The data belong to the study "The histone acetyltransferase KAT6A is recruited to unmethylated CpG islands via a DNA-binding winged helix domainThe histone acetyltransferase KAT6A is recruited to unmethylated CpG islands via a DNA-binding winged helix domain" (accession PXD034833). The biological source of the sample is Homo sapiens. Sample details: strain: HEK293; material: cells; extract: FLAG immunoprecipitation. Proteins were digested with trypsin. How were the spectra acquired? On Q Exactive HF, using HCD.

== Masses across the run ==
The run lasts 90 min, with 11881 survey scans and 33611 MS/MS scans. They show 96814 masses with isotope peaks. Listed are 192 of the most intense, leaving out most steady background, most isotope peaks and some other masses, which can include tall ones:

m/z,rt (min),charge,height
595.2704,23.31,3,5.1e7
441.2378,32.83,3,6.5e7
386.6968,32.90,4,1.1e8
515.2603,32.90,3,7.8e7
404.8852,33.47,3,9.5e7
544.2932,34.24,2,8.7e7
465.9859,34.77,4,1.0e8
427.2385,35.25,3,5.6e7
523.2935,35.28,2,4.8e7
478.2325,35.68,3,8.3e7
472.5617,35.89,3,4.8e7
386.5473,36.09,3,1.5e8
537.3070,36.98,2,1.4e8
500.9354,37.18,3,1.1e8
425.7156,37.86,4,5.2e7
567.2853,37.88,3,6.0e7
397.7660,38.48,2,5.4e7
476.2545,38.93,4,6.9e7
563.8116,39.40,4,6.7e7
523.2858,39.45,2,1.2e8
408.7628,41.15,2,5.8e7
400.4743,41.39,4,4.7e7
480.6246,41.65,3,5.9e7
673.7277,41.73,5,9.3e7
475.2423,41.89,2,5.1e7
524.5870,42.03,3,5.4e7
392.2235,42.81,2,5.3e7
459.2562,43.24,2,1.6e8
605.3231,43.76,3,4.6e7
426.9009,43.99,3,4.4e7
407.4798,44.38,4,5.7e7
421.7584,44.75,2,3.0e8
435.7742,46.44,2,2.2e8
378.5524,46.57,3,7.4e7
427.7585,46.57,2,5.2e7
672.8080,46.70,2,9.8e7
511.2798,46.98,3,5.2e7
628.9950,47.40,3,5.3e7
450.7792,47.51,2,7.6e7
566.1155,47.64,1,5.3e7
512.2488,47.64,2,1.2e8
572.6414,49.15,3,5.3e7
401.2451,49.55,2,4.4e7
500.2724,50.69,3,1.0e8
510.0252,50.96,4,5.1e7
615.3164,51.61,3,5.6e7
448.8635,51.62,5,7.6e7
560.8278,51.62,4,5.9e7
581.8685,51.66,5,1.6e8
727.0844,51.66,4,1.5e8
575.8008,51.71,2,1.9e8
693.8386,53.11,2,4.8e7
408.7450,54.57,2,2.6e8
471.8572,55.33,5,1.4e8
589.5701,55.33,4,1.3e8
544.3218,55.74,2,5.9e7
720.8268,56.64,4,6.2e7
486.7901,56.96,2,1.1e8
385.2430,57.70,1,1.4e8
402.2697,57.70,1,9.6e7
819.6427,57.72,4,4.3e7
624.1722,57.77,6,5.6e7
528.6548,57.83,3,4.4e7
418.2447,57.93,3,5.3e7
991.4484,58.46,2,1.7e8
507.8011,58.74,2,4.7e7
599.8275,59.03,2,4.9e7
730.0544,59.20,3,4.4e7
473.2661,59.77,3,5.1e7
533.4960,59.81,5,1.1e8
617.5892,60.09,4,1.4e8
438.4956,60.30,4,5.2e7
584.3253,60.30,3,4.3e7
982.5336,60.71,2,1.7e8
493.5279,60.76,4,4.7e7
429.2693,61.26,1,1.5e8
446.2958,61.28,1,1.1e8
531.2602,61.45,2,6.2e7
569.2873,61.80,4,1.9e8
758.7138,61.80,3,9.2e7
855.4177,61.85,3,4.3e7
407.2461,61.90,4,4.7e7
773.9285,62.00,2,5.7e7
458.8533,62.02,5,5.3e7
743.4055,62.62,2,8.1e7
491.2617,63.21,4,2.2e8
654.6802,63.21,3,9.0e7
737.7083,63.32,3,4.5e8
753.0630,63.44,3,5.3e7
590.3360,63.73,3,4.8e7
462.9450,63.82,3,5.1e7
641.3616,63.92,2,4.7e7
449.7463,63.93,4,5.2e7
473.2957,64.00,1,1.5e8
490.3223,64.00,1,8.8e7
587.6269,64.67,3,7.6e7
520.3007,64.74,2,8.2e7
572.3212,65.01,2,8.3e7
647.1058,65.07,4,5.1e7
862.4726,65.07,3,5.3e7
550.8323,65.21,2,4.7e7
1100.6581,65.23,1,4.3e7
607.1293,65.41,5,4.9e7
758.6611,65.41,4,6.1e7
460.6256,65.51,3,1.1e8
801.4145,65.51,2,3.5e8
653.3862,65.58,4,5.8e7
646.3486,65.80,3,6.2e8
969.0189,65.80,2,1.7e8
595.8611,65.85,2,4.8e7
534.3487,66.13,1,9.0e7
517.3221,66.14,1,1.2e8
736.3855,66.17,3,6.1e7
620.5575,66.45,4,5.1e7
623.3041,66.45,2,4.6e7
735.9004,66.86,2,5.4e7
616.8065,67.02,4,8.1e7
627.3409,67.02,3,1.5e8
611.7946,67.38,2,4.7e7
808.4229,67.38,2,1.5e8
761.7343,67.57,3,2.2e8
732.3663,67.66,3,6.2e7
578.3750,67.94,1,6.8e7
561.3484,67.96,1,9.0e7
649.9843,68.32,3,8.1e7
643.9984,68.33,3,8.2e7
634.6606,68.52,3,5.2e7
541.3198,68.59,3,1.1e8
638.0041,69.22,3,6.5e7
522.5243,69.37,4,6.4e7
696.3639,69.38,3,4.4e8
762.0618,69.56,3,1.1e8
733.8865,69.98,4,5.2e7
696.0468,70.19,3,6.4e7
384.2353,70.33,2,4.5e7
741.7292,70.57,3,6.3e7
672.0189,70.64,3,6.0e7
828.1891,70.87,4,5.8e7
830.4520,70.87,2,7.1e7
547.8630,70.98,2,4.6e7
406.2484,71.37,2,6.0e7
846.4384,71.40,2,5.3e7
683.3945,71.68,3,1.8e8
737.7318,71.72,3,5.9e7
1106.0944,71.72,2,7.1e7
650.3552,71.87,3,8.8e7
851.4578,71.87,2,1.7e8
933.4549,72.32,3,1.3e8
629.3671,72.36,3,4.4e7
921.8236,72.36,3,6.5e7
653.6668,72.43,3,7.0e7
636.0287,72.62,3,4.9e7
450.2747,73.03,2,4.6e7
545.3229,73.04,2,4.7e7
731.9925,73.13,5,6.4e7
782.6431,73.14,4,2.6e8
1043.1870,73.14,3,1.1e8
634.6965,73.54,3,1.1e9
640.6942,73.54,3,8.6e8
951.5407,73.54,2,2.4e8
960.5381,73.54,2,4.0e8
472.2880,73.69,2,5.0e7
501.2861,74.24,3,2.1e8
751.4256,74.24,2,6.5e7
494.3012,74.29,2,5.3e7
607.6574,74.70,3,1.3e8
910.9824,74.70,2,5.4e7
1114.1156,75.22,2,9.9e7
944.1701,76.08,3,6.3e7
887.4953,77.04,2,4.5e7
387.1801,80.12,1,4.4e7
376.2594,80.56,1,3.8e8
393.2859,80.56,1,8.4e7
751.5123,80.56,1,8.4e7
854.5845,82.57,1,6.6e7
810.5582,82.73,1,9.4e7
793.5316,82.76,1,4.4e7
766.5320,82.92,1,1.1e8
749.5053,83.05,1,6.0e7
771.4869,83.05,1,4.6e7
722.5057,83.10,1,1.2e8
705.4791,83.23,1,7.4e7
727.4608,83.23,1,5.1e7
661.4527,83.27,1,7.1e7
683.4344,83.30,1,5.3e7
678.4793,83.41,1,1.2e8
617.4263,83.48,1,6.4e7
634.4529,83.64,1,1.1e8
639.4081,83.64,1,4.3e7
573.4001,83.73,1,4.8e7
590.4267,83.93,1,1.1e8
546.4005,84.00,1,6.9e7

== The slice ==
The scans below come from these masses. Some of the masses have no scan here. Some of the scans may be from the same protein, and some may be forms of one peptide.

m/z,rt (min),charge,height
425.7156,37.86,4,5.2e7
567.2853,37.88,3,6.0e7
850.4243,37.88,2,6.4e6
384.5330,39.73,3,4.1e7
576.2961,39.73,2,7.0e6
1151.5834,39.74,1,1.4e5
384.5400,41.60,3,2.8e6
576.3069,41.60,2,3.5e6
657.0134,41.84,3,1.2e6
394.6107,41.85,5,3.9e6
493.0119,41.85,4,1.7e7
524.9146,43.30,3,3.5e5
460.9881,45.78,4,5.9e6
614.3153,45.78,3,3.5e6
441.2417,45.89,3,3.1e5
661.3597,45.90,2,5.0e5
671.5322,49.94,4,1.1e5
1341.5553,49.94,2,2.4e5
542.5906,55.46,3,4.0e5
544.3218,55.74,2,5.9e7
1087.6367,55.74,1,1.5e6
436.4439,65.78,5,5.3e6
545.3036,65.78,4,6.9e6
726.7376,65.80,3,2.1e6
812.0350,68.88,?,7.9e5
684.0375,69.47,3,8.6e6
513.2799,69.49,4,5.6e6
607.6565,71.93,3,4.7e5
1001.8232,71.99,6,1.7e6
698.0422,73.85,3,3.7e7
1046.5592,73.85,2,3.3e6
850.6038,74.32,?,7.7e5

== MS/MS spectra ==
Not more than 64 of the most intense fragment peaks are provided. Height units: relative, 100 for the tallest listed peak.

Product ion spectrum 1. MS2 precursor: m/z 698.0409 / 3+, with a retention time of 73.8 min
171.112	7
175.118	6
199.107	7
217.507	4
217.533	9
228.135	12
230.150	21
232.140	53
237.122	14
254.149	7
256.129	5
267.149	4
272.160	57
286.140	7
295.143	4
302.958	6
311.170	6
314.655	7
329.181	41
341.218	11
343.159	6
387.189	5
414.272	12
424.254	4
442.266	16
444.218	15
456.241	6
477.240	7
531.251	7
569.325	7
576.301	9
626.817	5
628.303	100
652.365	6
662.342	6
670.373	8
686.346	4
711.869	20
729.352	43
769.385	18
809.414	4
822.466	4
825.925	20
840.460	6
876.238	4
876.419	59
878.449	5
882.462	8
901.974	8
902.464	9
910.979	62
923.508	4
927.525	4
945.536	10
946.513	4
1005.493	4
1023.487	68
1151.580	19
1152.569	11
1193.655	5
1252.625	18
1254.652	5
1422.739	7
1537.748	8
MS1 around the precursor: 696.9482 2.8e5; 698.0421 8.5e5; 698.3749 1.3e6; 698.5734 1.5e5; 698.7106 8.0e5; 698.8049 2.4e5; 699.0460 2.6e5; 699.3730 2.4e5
Ion assignments:
  175.118 y1+ +R
  232.140 y2+ +G
  444.218 y4+ +PD
  531.251 y5+ +S
  628.303 y6+ +P
  314.655 y6++
  729.352 y7+ +T
  876.419 y8+ +F
  1023.487 y9+ +F
  1151.580 y10+ +K
  1252.625 y11+ +T
  626.817 y11++
  1422.739 y13+ +GL
  711.869 y13++
  1537.748 y14+ +D
  769.385 y14++
  825.925 y15++ +I
  882.462 y16++ +L
  910.979 y17++ +G
  272.160 b2+ +TK(+42.01)
  329.181 b3+ +G
  442.266 b4+ +L
  670.373 b6+ +ID
  901.974 y17-H2O++
  902.464 y17-NH3++
  254.149 b2-H2O+
  311.170 b3-H2O+
  424.254 b4-H2O+
  652.365 b6-H2O+
  822.466 b8-H2O+
  923.508 b9-H2O+
  414.272 a4+
  171.112 internal GL
  199.107 internal TP
  228.135 internal K(+42.01)G
  230.150 internal TK
  267.149 internal FF-CO
  286.140 internal IDG
  295.143 internal FF
  341.218 internal K(+42.01)GL
  387.189 internal DGLT
Rank 1: TK(+42.01)GLIDGLTKFFTPSPDGR, very likely; (+42.01)-TKGLIDGLTKFFTPSPDGR, long shot
Source protein: Histone acetyltransferase KAT6A (KAT6A, Q92794) (or a close relative)

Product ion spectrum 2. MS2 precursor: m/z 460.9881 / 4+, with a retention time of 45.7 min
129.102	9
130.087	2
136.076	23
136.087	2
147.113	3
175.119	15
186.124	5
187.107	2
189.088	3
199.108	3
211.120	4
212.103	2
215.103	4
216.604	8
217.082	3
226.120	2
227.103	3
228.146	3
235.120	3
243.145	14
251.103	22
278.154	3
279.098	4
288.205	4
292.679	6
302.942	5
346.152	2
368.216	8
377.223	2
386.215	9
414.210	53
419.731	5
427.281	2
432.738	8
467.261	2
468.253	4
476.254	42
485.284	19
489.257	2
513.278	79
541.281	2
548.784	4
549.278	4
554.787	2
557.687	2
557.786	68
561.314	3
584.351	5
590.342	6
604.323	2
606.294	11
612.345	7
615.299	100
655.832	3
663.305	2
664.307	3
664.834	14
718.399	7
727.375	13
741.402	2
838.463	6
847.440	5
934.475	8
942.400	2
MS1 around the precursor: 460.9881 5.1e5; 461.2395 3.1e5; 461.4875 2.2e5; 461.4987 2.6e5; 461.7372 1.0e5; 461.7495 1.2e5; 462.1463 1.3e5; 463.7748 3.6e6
Ion assignments:
  175.119 y1+ +R
  288.205 y2+ +I
  368.216 y5++ +QYR
  432.738 y6++ +E
  476.254 y7++ +S
  557.786 y8++ +Y
  615.299 y9++ +D
  664.834 y10++ +V
  228.146 b2+ +AR
  414.210 b4+ +GE
  513.278 b5+ +V
  612.345 b6+ +V
  727.375 b7+ +D
  427.281 y3-NH3+
  590.342 y4-NH3+
  718.399 y5-NH3+
  847.440 y6-NH3+
  934.475 y7-NH3+
  548.784 y8-H2O++
  549.278 y8-NH3++
  606.294 y9-H2O++
  655.832 y10-H2O++
  211.120 b2-NH3+
  386.215 a4+
  485.284 a5+
  584.351 a6+
  187.107 internal VD-CO
  189.088 internal SE-CO
  215.103 internal VD
  217.082 internal SE
  251.103 internal YS
  279.098 internal DY
  561.314 internal QYRI
  136.076 imm(Y)
Rank 1: ARGEVVDYSEQYRIR, near certain
Source protein: Histone acetyltransferase KAT6A (KAT6A, Q92794)

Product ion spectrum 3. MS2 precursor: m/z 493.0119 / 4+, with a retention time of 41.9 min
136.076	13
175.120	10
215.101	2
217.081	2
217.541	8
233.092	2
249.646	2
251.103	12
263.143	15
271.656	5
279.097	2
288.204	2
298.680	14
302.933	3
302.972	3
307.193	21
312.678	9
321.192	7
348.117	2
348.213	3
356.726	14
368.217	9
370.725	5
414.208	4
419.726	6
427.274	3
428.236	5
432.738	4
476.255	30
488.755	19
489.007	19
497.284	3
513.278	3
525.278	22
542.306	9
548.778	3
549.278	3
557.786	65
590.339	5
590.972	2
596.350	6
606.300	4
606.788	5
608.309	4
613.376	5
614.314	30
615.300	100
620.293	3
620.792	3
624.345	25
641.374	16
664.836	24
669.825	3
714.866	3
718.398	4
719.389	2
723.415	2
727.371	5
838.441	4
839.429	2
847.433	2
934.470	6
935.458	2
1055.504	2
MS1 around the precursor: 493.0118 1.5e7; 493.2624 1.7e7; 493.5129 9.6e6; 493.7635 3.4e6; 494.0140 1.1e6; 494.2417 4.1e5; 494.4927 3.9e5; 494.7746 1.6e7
Against scan 2, this peptide measures about 128.10 Da heavier. Shared peaks include that scan's y1+, y2+, y5++, y6++, y7++, y8++, y9++ and y10++. Shifted by that mass: scan 2's b4+ to 542.306 (b5+ here), b5+ to 641.374 (b6+ here).
Ion assignments:
  175.120 y1+ +R
  288.204 y2+ +I
  368.217 y5++ +QYR
  432.738 y6++ +E
  476.255 y7++ +S
  557.786 y8++ +Y
  615.300 y9++ +D
  664.836 y10++ +V
  614.314 y15+++
  542.306 b5+
  271.656 b5++
  641.374 b6+ +V
  321.192 b6++
  370.725 b7++ +V
  428.236 b8++ +D
  427.274 y3-NH3+
  590.339 y4-NH3+
  718.398 y5-NH3+
  934.470 y7-NH3+
  548.778 y8-H2O++
  549.278 y8-NH3++
  606.300 y9-H2O++
  606.788 y9-NH3++
  525.278 b5-NH3+
  263.143 b5-NH3++
  624.345 b6-NH3+
  312.678 b6-NH3++
  723.415 b7-NH3+
  838.441 b8-NH3+
  419.726 b8-NH3++
  613.376 a6+
  488.755 precursor-NH3++++
  215.101 internal VD
  217.081 internal SE
  233.092 internal YS-H2O
  251.103 internal YS
  279.097 internal DY
  414.208 internal ARGE
  136.076 imm(Y)
  489.007 precursor-NH3++++ iso1
Rank 1: KARGEVVDYSEQYRIR, near certain
Source protein: Histone acetyltransferase KAT6A (KAT6A, Q92794)

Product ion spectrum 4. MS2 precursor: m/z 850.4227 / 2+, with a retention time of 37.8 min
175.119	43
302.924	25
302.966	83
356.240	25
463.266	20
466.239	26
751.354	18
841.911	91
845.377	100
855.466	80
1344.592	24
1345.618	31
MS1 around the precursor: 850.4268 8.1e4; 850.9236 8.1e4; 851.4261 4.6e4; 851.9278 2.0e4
Ion assignments:
  175.119 y1+ +R
  466.239 y3+ +QY
  845.377 y6+ +YSE
  1344.592 y11+
  356.240 b3+ +KAR
  855.466 b8+
  841.911 precursor-NH3++
Rank 1: KARGEVVDYSEQYR, very likely
Source protein: Histone acetyltransferase KAT6A (KAT6A, Q92794)

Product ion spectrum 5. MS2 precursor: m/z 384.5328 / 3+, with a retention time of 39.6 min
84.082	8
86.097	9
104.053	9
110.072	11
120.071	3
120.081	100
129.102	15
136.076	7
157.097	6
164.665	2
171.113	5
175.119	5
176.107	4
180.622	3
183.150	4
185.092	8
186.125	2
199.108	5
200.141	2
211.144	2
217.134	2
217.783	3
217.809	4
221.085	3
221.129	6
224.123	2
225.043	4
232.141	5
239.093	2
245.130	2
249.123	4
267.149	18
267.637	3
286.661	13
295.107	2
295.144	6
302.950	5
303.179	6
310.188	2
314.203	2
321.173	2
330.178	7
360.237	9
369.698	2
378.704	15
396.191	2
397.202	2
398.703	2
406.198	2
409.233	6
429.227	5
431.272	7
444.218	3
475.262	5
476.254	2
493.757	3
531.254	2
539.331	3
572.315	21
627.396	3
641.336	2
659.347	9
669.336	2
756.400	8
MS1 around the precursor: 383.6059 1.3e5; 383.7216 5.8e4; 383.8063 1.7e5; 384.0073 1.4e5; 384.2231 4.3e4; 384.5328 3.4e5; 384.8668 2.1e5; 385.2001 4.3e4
Ion assignments:
  360.237 y3+ +GRK
  180.622 y3++
  475.262 y4+ +D
  572.315 y5+ +P
  286.661 y5++
  659.347 y6+ +S
  330.178 y6++
  756.400 y7+ +P
  378.704 y7++
  429.227 y8++ +T
  295.144 b2+ +FF
  396.191 b3+ +T
  129.102 y1-H2O+
  641.336 y6-H2O+
  321.173 y6-H2O++
  369.698 y7-H2O++
  493.757 y9-H2O++
  267.149 a2+
  157.097 internal PS-CO
  171.113 internal TP-CO
  185.092 internal PS
  199.108 internal TP
  221.129 internal FT-CO
  249.123 internal FT
  84.082 imm(K-NH3)
  120.081 imm(F)
Rank 1: FFTPSPDGRK, near certain
Source protein: Histone acetyltransferase KAT6A (KAT6A, Q92794)

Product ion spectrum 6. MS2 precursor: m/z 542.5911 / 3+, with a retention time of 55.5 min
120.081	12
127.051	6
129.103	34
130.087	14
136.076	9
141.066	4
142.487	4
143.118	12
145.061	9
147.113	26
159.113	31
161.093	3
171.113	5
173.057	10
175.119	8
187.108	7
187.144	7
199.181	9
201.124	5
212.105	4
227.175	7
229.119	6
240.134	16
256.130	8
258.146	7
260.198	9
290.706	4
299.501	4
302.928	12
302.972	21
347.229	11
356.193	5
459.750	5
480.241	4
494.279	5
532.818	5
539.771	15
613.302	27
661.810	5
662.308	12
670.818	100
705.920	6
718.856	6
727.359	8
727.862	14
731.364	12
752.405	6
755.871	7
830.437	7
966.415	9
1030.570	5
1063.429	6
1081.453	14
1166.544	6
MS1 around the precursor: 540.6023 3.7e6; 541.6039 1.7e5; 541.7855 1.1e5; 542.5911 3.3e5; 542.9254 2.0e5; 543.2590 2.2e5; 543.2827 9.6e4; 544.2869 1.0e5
Ion assignments:
  147.113 y1+ +K
  260.198 y2+ +L
  347.229 y3+ +S
  459.750 y8++
  539.771 y9++ +C(+57.02)
  613.302 y10++ +F
  670.818 y11++ +D
  727.359 y12++ +L
  755.871 y13++ +G
  173.057 b2+ +DG
  129.103 y1-H2O+
  130.087 y1-NH3+
  661.810 y11-H2O++
  662.308 y11-NH3++
  718.856 y12-NH3++
  145.061 a2+
  258.146 a3+
  143.118 internal GL-CO
  159.113 internal VS-CO
  171.113 internal GL
  187.108 internal VS
  201.124 internal SL
  229.119 internal LD
  120.081 imm(F)
Rank 1: DGLDFC(+57.02)RDSNVSLK, near certain
Source protein: Histone acetyltransferase KAT6A (KAT6A, Q92794)

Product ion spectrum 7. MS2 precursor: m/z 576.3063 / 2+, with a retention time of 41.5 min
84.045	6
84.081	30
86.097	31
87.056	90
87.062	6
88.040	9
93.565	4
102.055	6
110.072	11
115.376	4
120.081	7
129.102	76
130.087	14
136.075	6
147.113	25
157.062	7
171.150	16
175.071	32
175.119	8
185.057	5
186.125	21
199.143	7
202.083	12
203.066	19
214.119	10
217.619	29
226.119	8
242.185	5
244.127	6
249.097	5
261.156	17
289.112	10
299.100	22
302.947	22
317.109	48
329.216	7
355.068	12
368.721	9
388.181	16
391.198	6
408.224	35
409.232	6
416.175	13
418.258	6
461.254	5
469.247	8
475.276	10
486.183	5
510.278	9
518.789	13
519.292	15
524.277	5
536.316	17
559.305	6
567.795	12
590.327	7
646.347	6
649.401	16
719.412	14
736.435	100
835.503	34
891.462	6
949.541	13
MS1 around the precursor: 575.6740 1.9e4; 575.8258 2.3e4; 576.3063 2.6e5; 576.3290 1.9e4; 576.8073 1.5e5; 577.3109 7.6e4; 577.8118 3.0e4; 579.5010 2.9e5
Ion assignments:
  147.113 y1+ +K
  261.156 y2+ +N
  408.224 y3+ +F
  536.316 y4+ +K
  649.401 y5+ +L
  736.435 y6+ +S
  368.721 y6++
  835.503 y7+ +V
  418.258 y7++
  949.541 y8+ +N
  475.276 y8++
  518.789 y9++ +S
  203.066 b2+ +DS
  317.109 b3+ +N
  416.175 b4+ +V
  891.462 b8+
  129.102 y1-H2O+
  130.087 y1-NH3+
  244.127 y2-NH3+
  391.198 y3-NH3+
  519.292 y4-NH3+
  719.412 y6-NH3+
  510.278 y9-NH3++
  185.057 b2-H2O+
  299.100 b3-H2O+
  486.183 b5-NH3+
  88.040 a1+
  175.071 a2+
  289.112 a3+
  388.181 a4+
  567.795 precursor-NH3++
  186.125 internal NV-CO
  202.083 internal SN
  214.119 internal NV
  242.185 internal LK
  329.216 internal SLK
  84.081 imm(K-NH3)
  86.097 imm(L/I)
  87.056 imm(N)
  120.081 imm(F)
Rank 1: DSNVSLKFNK, near certain
Source protein: Histone acetyltransferase KAT6A (KAT6A, Q92794)

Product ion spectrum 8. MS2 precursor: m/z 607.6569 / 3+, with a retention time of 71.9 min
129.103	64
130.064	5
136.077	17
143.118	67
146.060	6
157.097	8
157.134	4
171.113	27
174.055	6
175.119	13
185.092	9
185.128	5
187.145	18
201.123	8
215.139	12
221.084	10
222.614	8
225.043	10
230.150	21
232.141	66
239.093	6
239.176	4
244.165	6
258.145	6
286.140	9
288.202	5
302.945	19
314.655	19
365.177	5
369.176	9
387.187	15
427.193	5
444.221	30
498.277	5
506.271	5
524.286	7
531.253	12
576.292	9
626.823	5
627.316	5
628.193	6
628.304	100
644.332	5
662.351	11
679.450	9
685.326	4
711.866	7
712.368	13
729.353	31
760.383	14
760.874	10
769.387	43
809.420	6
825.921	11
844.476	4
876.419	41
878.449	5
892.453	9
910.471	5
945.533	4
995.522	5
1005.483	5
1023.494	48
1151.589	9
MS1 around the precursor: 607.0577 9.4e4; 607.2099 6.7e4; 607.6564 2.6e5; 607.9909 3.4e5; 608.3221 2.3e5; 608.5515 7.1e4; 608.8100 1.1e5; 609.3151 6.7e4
Relative to scan 1, the neutral mass is about 271.15 Da lighter. Shared peaks include that scan's y7+, y8+, y9+, y10+, y11++, y13++, y14++ and y15++. Shifted by that mass: scan 1's b4+ to 171.113 (b2+ here).
Ion assignments:
  175.119 y1+ +R
  232.141 y2+ +G
  444.221 y4+ +PD
  222.614 y4++
  531.253 y5+ +S
  628.304 y6+ +P
  314.655 y6++
  729.353 y7+ +T
  365.177 y7++
  876.419 y8+ +F
  1023.494 y9+ +F
  1151.589 y10+ +K
  576.292 y10++
  626.823 y11++ +T
  711.866 y13++ +GL
  769.387 y14++ +D
  825.921 y15++ +I
  171.113 b2+ +GL
  945.533 b9+
  427.193 y4-NH3+
  1005.483 y9-H2O+
  760.383 y14-H2O++
  760.874 y14-NH3++
  143.118 a2+
  157.097 internal PS-CO
  185.092 internal PS
  187.145 internal LT-CO
  215.139 internal LT
  230.150 internal TK
  286.140 internal IDG
  387.187 internal DGLT
  524.286 internal TKFF
Rank 1: GLIDGLTKFFTPSPDGR, near certain
Source protein: Histone acetyltransferase KAT6A (KAT6A, Q92794) (or a close relative)

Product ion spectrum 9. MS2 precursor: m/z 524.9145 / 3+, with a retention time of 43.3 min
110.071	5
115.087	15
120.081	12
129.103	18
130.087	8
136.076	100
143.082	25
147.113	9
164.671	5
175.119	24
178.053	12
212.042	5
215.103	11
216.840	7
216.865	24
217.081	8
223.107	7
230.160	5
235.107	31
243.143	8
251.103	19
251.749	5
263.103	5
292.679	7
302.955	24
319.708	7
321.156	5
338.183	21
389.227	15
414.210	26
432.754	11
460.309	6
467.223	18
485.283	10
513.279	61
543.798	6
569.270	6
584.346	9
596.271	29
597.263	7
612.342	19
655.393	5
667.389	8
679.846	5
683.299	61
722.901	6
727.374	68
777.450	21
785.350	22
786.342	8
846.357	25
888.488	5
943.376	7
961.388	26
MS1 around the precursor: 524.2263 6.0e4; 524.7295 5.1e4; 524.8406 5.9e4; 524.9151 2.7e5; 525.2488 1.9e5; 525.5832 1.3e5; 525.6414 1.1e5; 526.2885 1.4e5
Relative to scan 2, the neutral mass is about 268.20 Da lighter. The peaks in common include that scan's b4+, b5+, b6+, b7+ and y1+.
Ion assignments:
  175.119 y1+ +R
  338.183 y2+ +Y
  467.223 y3+ +Q(+0.98)
  596.271 y4+ +E
  683.299 y5+ +S
  846.357 y6+ +Y
  961.388 y7+ +D
  414.210 b4+
  513.279 b5+ +V
  612.342 b6+ +V
  727.374 b7+ +D
  321.156 y2-NH3+
  943.376 y7-H2O+
  485.283 a5+
  215.103 internal VD
  217.081 internal SE
  223.107 internal YS-CO
  251.103 internal YS
  136.076 imm(Y)
Rank 1: ARGEVVDYSEQ(+0.98)YR, near certain
Source protein: Histone acetyltransferase KAT6A (KAT6A, Q92794)

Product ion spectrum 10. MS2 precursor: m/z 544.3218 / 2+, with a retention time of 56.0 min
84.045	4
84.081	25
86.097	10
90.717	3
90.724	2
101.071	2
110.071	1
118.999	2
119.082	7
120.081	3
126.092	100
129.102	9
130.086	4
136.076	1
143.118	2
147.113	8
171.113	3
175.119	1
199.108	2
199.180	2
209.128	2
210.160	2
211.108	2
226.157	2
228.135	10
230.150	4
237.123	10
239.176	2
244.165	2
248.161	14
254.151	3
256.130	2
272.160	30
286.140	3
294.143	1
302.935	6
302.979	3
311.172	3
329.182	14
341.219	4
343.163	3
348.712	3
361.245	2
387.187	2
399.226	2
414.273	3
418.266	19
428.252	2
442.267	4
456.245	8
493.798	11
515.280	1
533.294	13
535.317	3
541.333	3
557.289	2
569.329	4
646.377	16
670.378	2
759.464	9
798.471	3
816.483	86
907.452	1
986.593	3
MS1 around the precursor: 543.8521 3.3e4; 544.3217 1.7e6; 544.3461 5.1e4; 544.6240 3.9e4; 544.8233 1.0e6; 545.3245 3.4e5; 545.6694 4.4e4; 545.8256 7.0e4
Against scan 1, this peptide measures about 1004.47 Da lighter. Shared peaks include that scan's b2+, b3+, b4+ and b6+. Moved by the same mass: that scan's y10+ to 147.113 (y1+ here), y13+ to 418.266 (y4+ here).
Ion assignments:
  147.113 y1+ +K
  248.161 y2+ +T
  361.245 y3+ +L
  418.266 y4+ +G
  533.294 y5+ +D
  646.377 y6+ +I
  759.464 y7+ +L
  816.483 y8+ +G
  986.593 y9+ +K(+42.01)
  493.798 y9++
  272.160 b2+ +TK(+42.01)
  329.182 b3+ +G
  442.267 b4+ +L
  670.378 b6+ +ID
  129.102 y1-H2O+
  130.086 y1-NH3+
  230.150 y2-H2O+
  515.280 y5-H2O+
  798.471 y8-H2O+
  254.151 b2-H2O+
  311.172 b3-H2O+
  244.165 a2+
  414.273 a4+
  535.317 precursor-H2O++
  171.113 internal GL
  228.135 internal K(+42.01)G
  286.140 internal IDG
  341.219 internal K(+42.01)GL
  387.187 internal DGLT
  399.226 internal GLID
  84.081 imm(K-NH3)
  86.097 imm(L/I)
  126.092 imm(K(ac)-NH3)
  143.118 imm(K(ac))
Rank 1: TK(+42.01)GLIDGLTK, near certain
Source protein: Histone acetyltransferase KAT6A (KAT6A, Q92794) (or a close relative)

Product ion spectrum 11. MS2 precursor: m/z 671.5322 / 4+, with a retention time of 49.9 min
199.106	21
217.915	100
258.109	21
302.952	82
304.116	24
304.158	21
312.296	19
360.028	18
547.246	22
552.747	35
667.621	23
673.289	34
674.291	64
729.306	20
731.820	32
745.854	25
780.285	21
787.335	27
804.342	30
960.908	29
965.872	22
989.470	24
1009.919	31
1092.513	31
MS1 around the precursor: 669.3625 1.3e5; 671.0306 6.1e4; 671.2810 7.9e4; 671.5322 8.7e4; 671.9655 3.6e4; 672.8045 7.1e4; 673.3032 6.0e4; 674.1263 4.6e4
Ion assignments:
  304.158 y2+ +ER
  547.246 y4+ +NE
  804.342 y6+ +QE
  989.470 y8+ +GK
  552.747 y9++ +D
  674.291 y11++ +GW
  731.820 y12++ +D
  960.908 y16++
  673.289 y17+++ +P
  787.335 y6-NH3+
  258.109 b3-H2O+
  199.106 internal PT
  304.116 internal TSD
Rank 1: SSTSDWPTDNQDGWDGKQENEER at M+2, very likely
Source protein: Histone acetyltransferase KAT6A (KAT6A, Q92794)

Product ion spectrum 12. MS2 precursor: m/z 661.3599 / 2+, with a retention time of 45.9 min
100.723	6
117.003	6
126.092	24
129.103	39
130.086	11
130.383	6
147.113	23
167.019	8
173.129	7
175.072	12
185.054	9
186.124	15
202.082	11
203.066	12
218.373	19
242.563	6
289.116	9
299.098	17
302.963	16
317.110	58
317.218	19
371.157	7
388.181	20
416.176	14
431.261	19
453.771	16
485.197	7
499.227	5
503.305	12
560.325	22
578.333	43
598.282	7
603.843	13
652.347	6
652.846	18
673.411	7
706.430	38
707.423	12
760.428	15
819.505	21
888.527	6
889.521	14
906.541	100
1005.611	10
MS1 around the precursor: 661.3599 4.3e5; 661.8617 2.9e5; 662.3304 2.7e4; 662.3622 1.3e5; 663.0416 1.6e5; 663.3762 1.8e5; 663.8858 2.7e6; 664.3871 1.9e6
Against scan 7, the neutral mass is about 170.11 Da heavier. The peaks in common include that scan's b2+, b3+, b4+ and y1+. Moved by the same mass: scan 7's y2+ to 431.261 (y3+ here), y3+ to 578.333 (y4+ here), y4+ to 706.430 (y5+ here), y5+ to 819.505 (y6+ here), y6+ to 906.541 (y7+ here).
Ion assignments:
  147.113 y1+ +K
  317.218 y2+ +K(+42.01)
  431.261 y3+ +N
  578.333 y4+ +F
  706.430 y5+ +K
  819.505 y6+ +L
  906.541 y7+ +S
  453.771 y7++
  1005.611 y8+ +V
  503.305 y8++
  560.325 y9++ +N
  603.843 y10++ +S
  203.066 b2+ +DS
  317.110 b3+ +N
  416.176 b4+ +V
  129.103 y1-H2O+
  130.086 y1-NH3+
  888.527 y7-H2O+
  889.521 y7-NH3+
  185.054 b2-H2O+
  299.098 b3-H2O+
  485.197 b5-H2O+
  598.282 b6-H2O+
  175.072 a2+
  289.116 a3+
  388.181 a4+
  652.347 precursor-H2O++
  652.846 precursor-NH3++
  202.082 internal SN
  126.092 imm(K(ac)-NH3)
Rank 1: DSNVSLKFNK(+42.01)K, near certain
Source protein: Histone acetyltransferase KAT6A (KAT6A, Q92794)

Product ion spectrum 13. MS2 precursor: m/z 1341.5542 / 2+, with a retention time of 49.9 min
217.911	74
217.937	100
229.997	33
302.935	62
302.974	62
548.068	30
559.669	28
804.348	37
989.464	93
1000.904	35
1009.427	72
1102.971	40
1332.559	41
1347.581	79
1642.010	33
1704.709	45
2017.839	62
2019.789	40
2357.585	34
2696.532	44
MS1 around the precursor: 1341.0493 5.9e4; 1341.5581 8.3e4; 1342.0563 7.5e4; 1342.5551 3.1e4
Ion assignments:
  804.348 y6+
  989.464 y8+ +GK
  1347.581 y11+ +GWD
  1704.709 y14+ +NQD
  2017.839 y17+ +PTD
  1009.427 y17++
  1000.904 y17-NH3++
Rank 1: SSTSDWPTDNQDGWDGKQENEER at M+1, toss-up
Source protein: Histone acetyltransferase KAT6A (KAT6A, Q92794), if the peptide is right

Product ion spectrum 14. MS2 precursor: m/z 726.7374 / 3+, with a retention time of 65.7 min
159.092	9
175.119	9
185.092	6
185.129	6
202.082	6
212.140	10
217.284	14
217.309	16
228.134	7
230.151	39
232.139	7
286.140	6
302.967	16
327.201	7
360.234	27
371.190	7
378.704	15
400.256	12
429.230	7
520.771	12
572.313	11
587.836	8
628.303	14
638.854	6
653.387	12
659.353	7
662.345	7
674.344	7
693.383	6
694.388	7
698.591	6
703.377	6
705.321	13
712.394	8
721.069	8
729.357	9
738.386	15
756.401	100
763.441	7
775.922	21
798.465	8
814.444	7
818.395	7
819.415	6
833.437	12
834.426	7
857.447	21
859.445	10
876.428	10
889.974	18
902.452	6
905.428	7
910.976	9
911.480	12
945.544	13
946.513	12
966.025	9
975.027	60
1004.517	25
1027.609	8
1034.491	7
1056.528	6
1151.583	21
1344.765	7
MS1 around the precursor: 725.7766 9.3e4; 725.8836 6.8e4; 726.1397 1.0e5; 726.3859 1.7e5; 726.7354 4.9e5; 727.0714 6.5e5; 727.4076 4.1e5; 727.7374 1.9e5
Compared with scan 5, the neutral mass is about 1026.61 Da heavier. Shared peaks include scan 5's y3+, y5+, y6+, y7+, y7++ and y8++.
Ion assignments:
  360.234 y3+ +GRK
  572.313 y5+ +PD
  659.353 y6+ +S
  756.401 y7+ +P
  378.704 y7++
  857.447 y8+ +T
  429.230 y8++
  1004.517 y9+ +F
  1151.583 y10+ +F
  775.922 y14++
  833.437 y15++ +D
  889.974 y16++ +I
  946.513 y17++ +L
  975.027 y18++ +G
  230.151 b2+ +TK
  400.256 b4+ +GL
  798.465 b8+
  1027.609 b10+ +TK
  587.836 b11++ +F
  738.386 y7-H2O+
  966.025 y18-H2O++
  212.140 b2-H2O+
  703.377 b13-NH3++
  721.069 precursor-NH3+++
  185.092 internal PS
  286.140 internal IDG
Rank 1: TKGLIDGLTKFFTPSPDGRK, near certain
Source protein: Histone acetyltransferase KAT6A (KAT6A, Q92794)

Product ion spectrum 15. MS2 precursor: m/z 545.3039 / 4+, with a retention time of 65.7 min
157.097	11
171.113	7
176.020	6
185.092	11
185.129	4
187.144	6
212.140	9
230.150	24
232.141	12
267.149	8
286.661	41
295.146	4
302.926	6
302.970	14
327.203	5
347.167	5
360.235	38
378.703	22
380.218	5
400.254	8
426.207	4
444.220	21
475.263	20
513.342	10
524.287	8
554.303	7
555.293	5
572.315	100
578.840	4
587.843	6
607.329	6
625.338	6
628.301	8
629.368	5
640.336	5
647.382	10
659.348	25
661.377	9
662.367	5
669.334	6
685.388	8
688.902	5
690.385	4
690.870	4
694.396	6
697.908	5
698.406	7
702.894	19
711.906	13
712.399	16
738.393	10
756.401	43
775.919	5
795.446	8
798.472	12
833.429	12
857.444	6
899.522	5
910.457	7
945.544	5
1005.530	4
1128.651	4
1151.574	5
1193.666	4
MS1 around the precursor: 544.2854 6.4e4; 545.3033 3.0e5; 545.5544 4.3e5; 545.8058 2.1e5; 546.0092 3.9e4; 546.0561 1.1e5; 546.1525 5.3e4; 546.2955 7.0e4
The same neutral mass as scan 14, at another charge and at about the same time. The peaks in common include scan 14's y5+, y6+, y7+, y7++, y8+, y10+, y14++ and y15++.
Ion assignments:
  360.235 y3+ +GRK
  475.263 y4+ +D
  572.315 y5+ +P
  286.661 y5++
  659.348 y6+ +S
  756.401 y7+ +P
  378.703 y7++
  857.444 y8+ +T
  1151.574 y10+ +FF
  640.336 y11++ +K
  690.870 y12++ +T
  775.919 y14++ +GL
  833.429 y15++ +D
  230.150 b2+ +TK
  400.254 b4+ +GL
  513.342 b5+ +I
  685.388 b7+ +DG
  798.472 b8+ +L
  899.522 b9+ +T
  587.843 b11++ +KF
  661.377 b12++ +F
  711.906 b13++ +T
  554.303 y5-H2O+
  555.293 y5-NH3+
  738.393 y7-H2O+
  212.140 b2-H2O+
  578.840 b11-H2O++
  702.894 b13-H2O++
  795.446 b15-NH3++
  157.097 internal PS-CO
  171.113 internal GL
  185.092 internal PS
  267.149 internal FF-CO
  295.146 internal FF
  426.207 internal PDGR
  524.287 internal TKFF
Rank 1: TKGLIDGLTKFFTPSPDGRK, near certain
Source protein: Histone acetyltransferase KAT6A (KAT6A, Q92794)

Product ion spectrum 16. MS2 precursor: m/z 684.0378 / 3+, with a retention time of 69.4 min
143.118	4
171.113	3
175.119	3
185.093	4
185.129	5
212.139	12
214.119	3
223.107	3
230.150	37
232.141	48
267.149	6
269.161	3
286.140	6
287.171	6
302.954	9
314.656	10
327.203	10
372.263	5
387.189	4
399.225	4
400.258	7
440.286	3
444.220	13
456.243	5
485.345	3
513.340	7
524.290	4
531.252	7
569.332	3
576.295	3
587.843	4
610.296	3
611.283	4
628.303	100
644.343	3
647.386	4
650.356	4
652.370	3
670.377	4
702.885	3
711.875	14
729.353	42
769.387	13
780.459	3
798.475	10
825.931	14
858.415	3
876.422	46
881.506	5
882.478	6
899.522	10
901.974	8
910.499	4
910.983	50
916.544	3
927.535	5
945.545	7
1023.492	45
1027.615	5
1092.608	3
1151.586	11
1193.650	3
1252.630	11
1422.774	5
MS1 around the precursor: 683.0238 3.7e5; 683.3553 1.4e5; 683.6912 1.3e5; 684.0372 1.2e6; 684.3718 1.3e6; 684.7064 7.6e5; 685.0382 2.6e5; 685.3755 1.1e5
Relative to scan 1, the neutral mass is about 42.01 Da lighter. Recurring here: scan 1's y9+, y10+, y11+, y13++, y14++, y15++, y16++ and y17++. Shifted by that mass: scan 1's b2+ to 230.150, b3+ to 287.171, b4+ to 400.258.
Ion assignments:
  175.119 y1+ +R
  232.141 y2+ +G
  444.220 y4+ +PD
  531.252 y5+ +S
  628.303 y6+ +P
  314.656 y6++
  729.353 y7+ +T
  876.422 y8+ +F
  1023.492 y9+ +F
  1151.586 y10+ +K
  576.295 y10++
  1252.630 y11+ +T
  711.875 y13++ +GL
  769.387 y14++ +D
  825.931 y15++ +I
  882.478 y16++ +L
  910.983 y17++ +G
  650.356 y18+++ +K
  230.150 b2+ +TK
  287.171 b3+ +G
  400.258 b4+ +L
  513.340 b5+ +I
  798.475 b8+ +DGL
  899.522 b9+ +T
  1027.615 b10+ +K
  587.843 b11++ +F
  610.296 y6-H2O+
  611.283 y6-NH3+
  858.415 y8-H2O+
  901.974 y17-H2O++
  212.139 b2-H2O+
  269.161 b3-H2O+
  780.459 b8-H2O+
  881.506 b9-H2O+
  652.370 b12-H2O++
  372.263 a4+
  485.345 a5+
  143.118 internal GL-CO
  171.113 internal GL
  185.093 internal PS
  286.140 internal IDG
  387.189 internal DGLT
  399.225 internal GLID
  524.290 internal TKFF
Rank 1: TKGLIDGLTKFFTPSPDGR, near certain
Source protein: Histone acetyltransferase KAT6A (KAT6A, Q92794) (or a close relative)

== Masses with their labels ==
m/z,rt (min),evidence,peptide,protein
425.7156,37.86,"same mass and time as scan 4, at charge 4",KARGEVVDYSEQYR,KAT6A
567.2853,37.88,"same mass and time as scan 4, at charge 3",KARGEVVDYSEQYR,KAT6A
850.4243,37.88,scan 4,KARGEVVDYSEQYR,KAT6A
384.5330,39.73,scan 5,FFTPSPDGRK,KAT6A
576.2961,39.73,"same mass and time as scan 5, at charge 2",FFTPSPDGRK,KAT6A
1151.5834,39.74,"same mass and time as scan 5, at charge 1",FFTPSPDGRK,KAT6A
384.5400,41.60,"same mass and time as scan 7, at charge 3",DSNVSLKFNK,KAT6A
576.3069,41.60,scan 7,DSNVSLKFNK,KAT6A
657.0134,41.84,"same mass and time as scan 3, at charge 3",KARGEVVDYSEQYRIR,KAT6A
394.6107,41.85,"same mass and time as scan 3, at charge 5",KARGEVVDYSEQYRIR,KAT6A
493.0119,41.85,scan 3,KARGEVVDYSEQYRIR,KAT6A
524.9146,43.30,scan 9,ARGEVVDYSEQ(+0.98)YR,KAT6A
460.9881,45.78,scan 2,ARGEVVDYSEQYRIR,KAT6A
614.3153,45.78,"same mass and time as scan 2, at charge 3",ARGEVVDYSEQYRIR,KAT6A
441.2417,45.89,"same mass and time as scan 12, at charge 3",DSNVSLKFNK(+42.01)K,KAT6A
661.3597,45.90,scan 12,DSNVSLKFNK(+42.01)K,KAT6A
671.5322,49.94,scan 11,SSTSDWPTDNQDGWDGKQENEER at M+2,KAT6A
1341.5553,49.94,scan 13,SSTSDWPTDNQDGWDGKQENEER at M+1 (uncertain),"KAT6A, if the peptide is right"
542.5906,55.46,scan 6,DGLDFC(+57.02)RDSNVSLK,KAT6A
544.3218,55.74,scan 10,TK(+42.01)GLIDGLTK,KAT6A (or a close relative)
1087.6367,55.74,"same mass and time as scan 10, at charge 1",TK(+42.01)GLIDGLTK,KAT6A (or a close relative)
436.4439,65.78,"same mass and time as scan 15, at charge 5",TKGLIDGLTKFFTPSPDGRK,KAT6A
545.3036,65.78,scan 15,TKGLIDGLTKFFTPSPDGRK,KAT6A
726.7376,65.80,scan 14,TKGLIDGLTKFFTPSPDGRK,KAT6A
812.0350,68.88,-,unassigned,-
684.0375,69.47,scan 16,TKGLIDGLTKFFTPSPDGR,KAT6A (or a close relative)
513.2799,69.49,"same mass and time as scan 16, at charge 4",TKGLIDGLTKFFTPSPDGR,KAT6A (or a close relative)
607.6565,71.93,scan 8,GLIDGLTKFFTPSPDGR,KAT6A (or a close relative)
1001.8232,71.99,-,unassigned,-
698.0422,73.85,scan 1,TK(+42.01)GLIDGLTKFFTPSPDGR (site uncertain),KAT6A (or a close relative)
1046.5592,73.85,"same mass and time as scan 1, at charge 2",TK(+42.01)GLIDGLTKFFTPSPDGR (site uncertain),KAT6A (or a close relative)
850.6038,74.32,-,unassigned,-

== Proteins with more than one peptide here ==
- Scans 1, 2, 3, 4, 5, 6, 7, 8, 9, 10, 11, 12, 14, 15 and 16: 13 peptides of Histone acetyltransferase KAT6A (KAT6A, Q92794). These scans cover residues 388-440 and 447-469 of its 2004 residues. 3 of the peptides could also come from a close relative. Scan 13 may belong here too.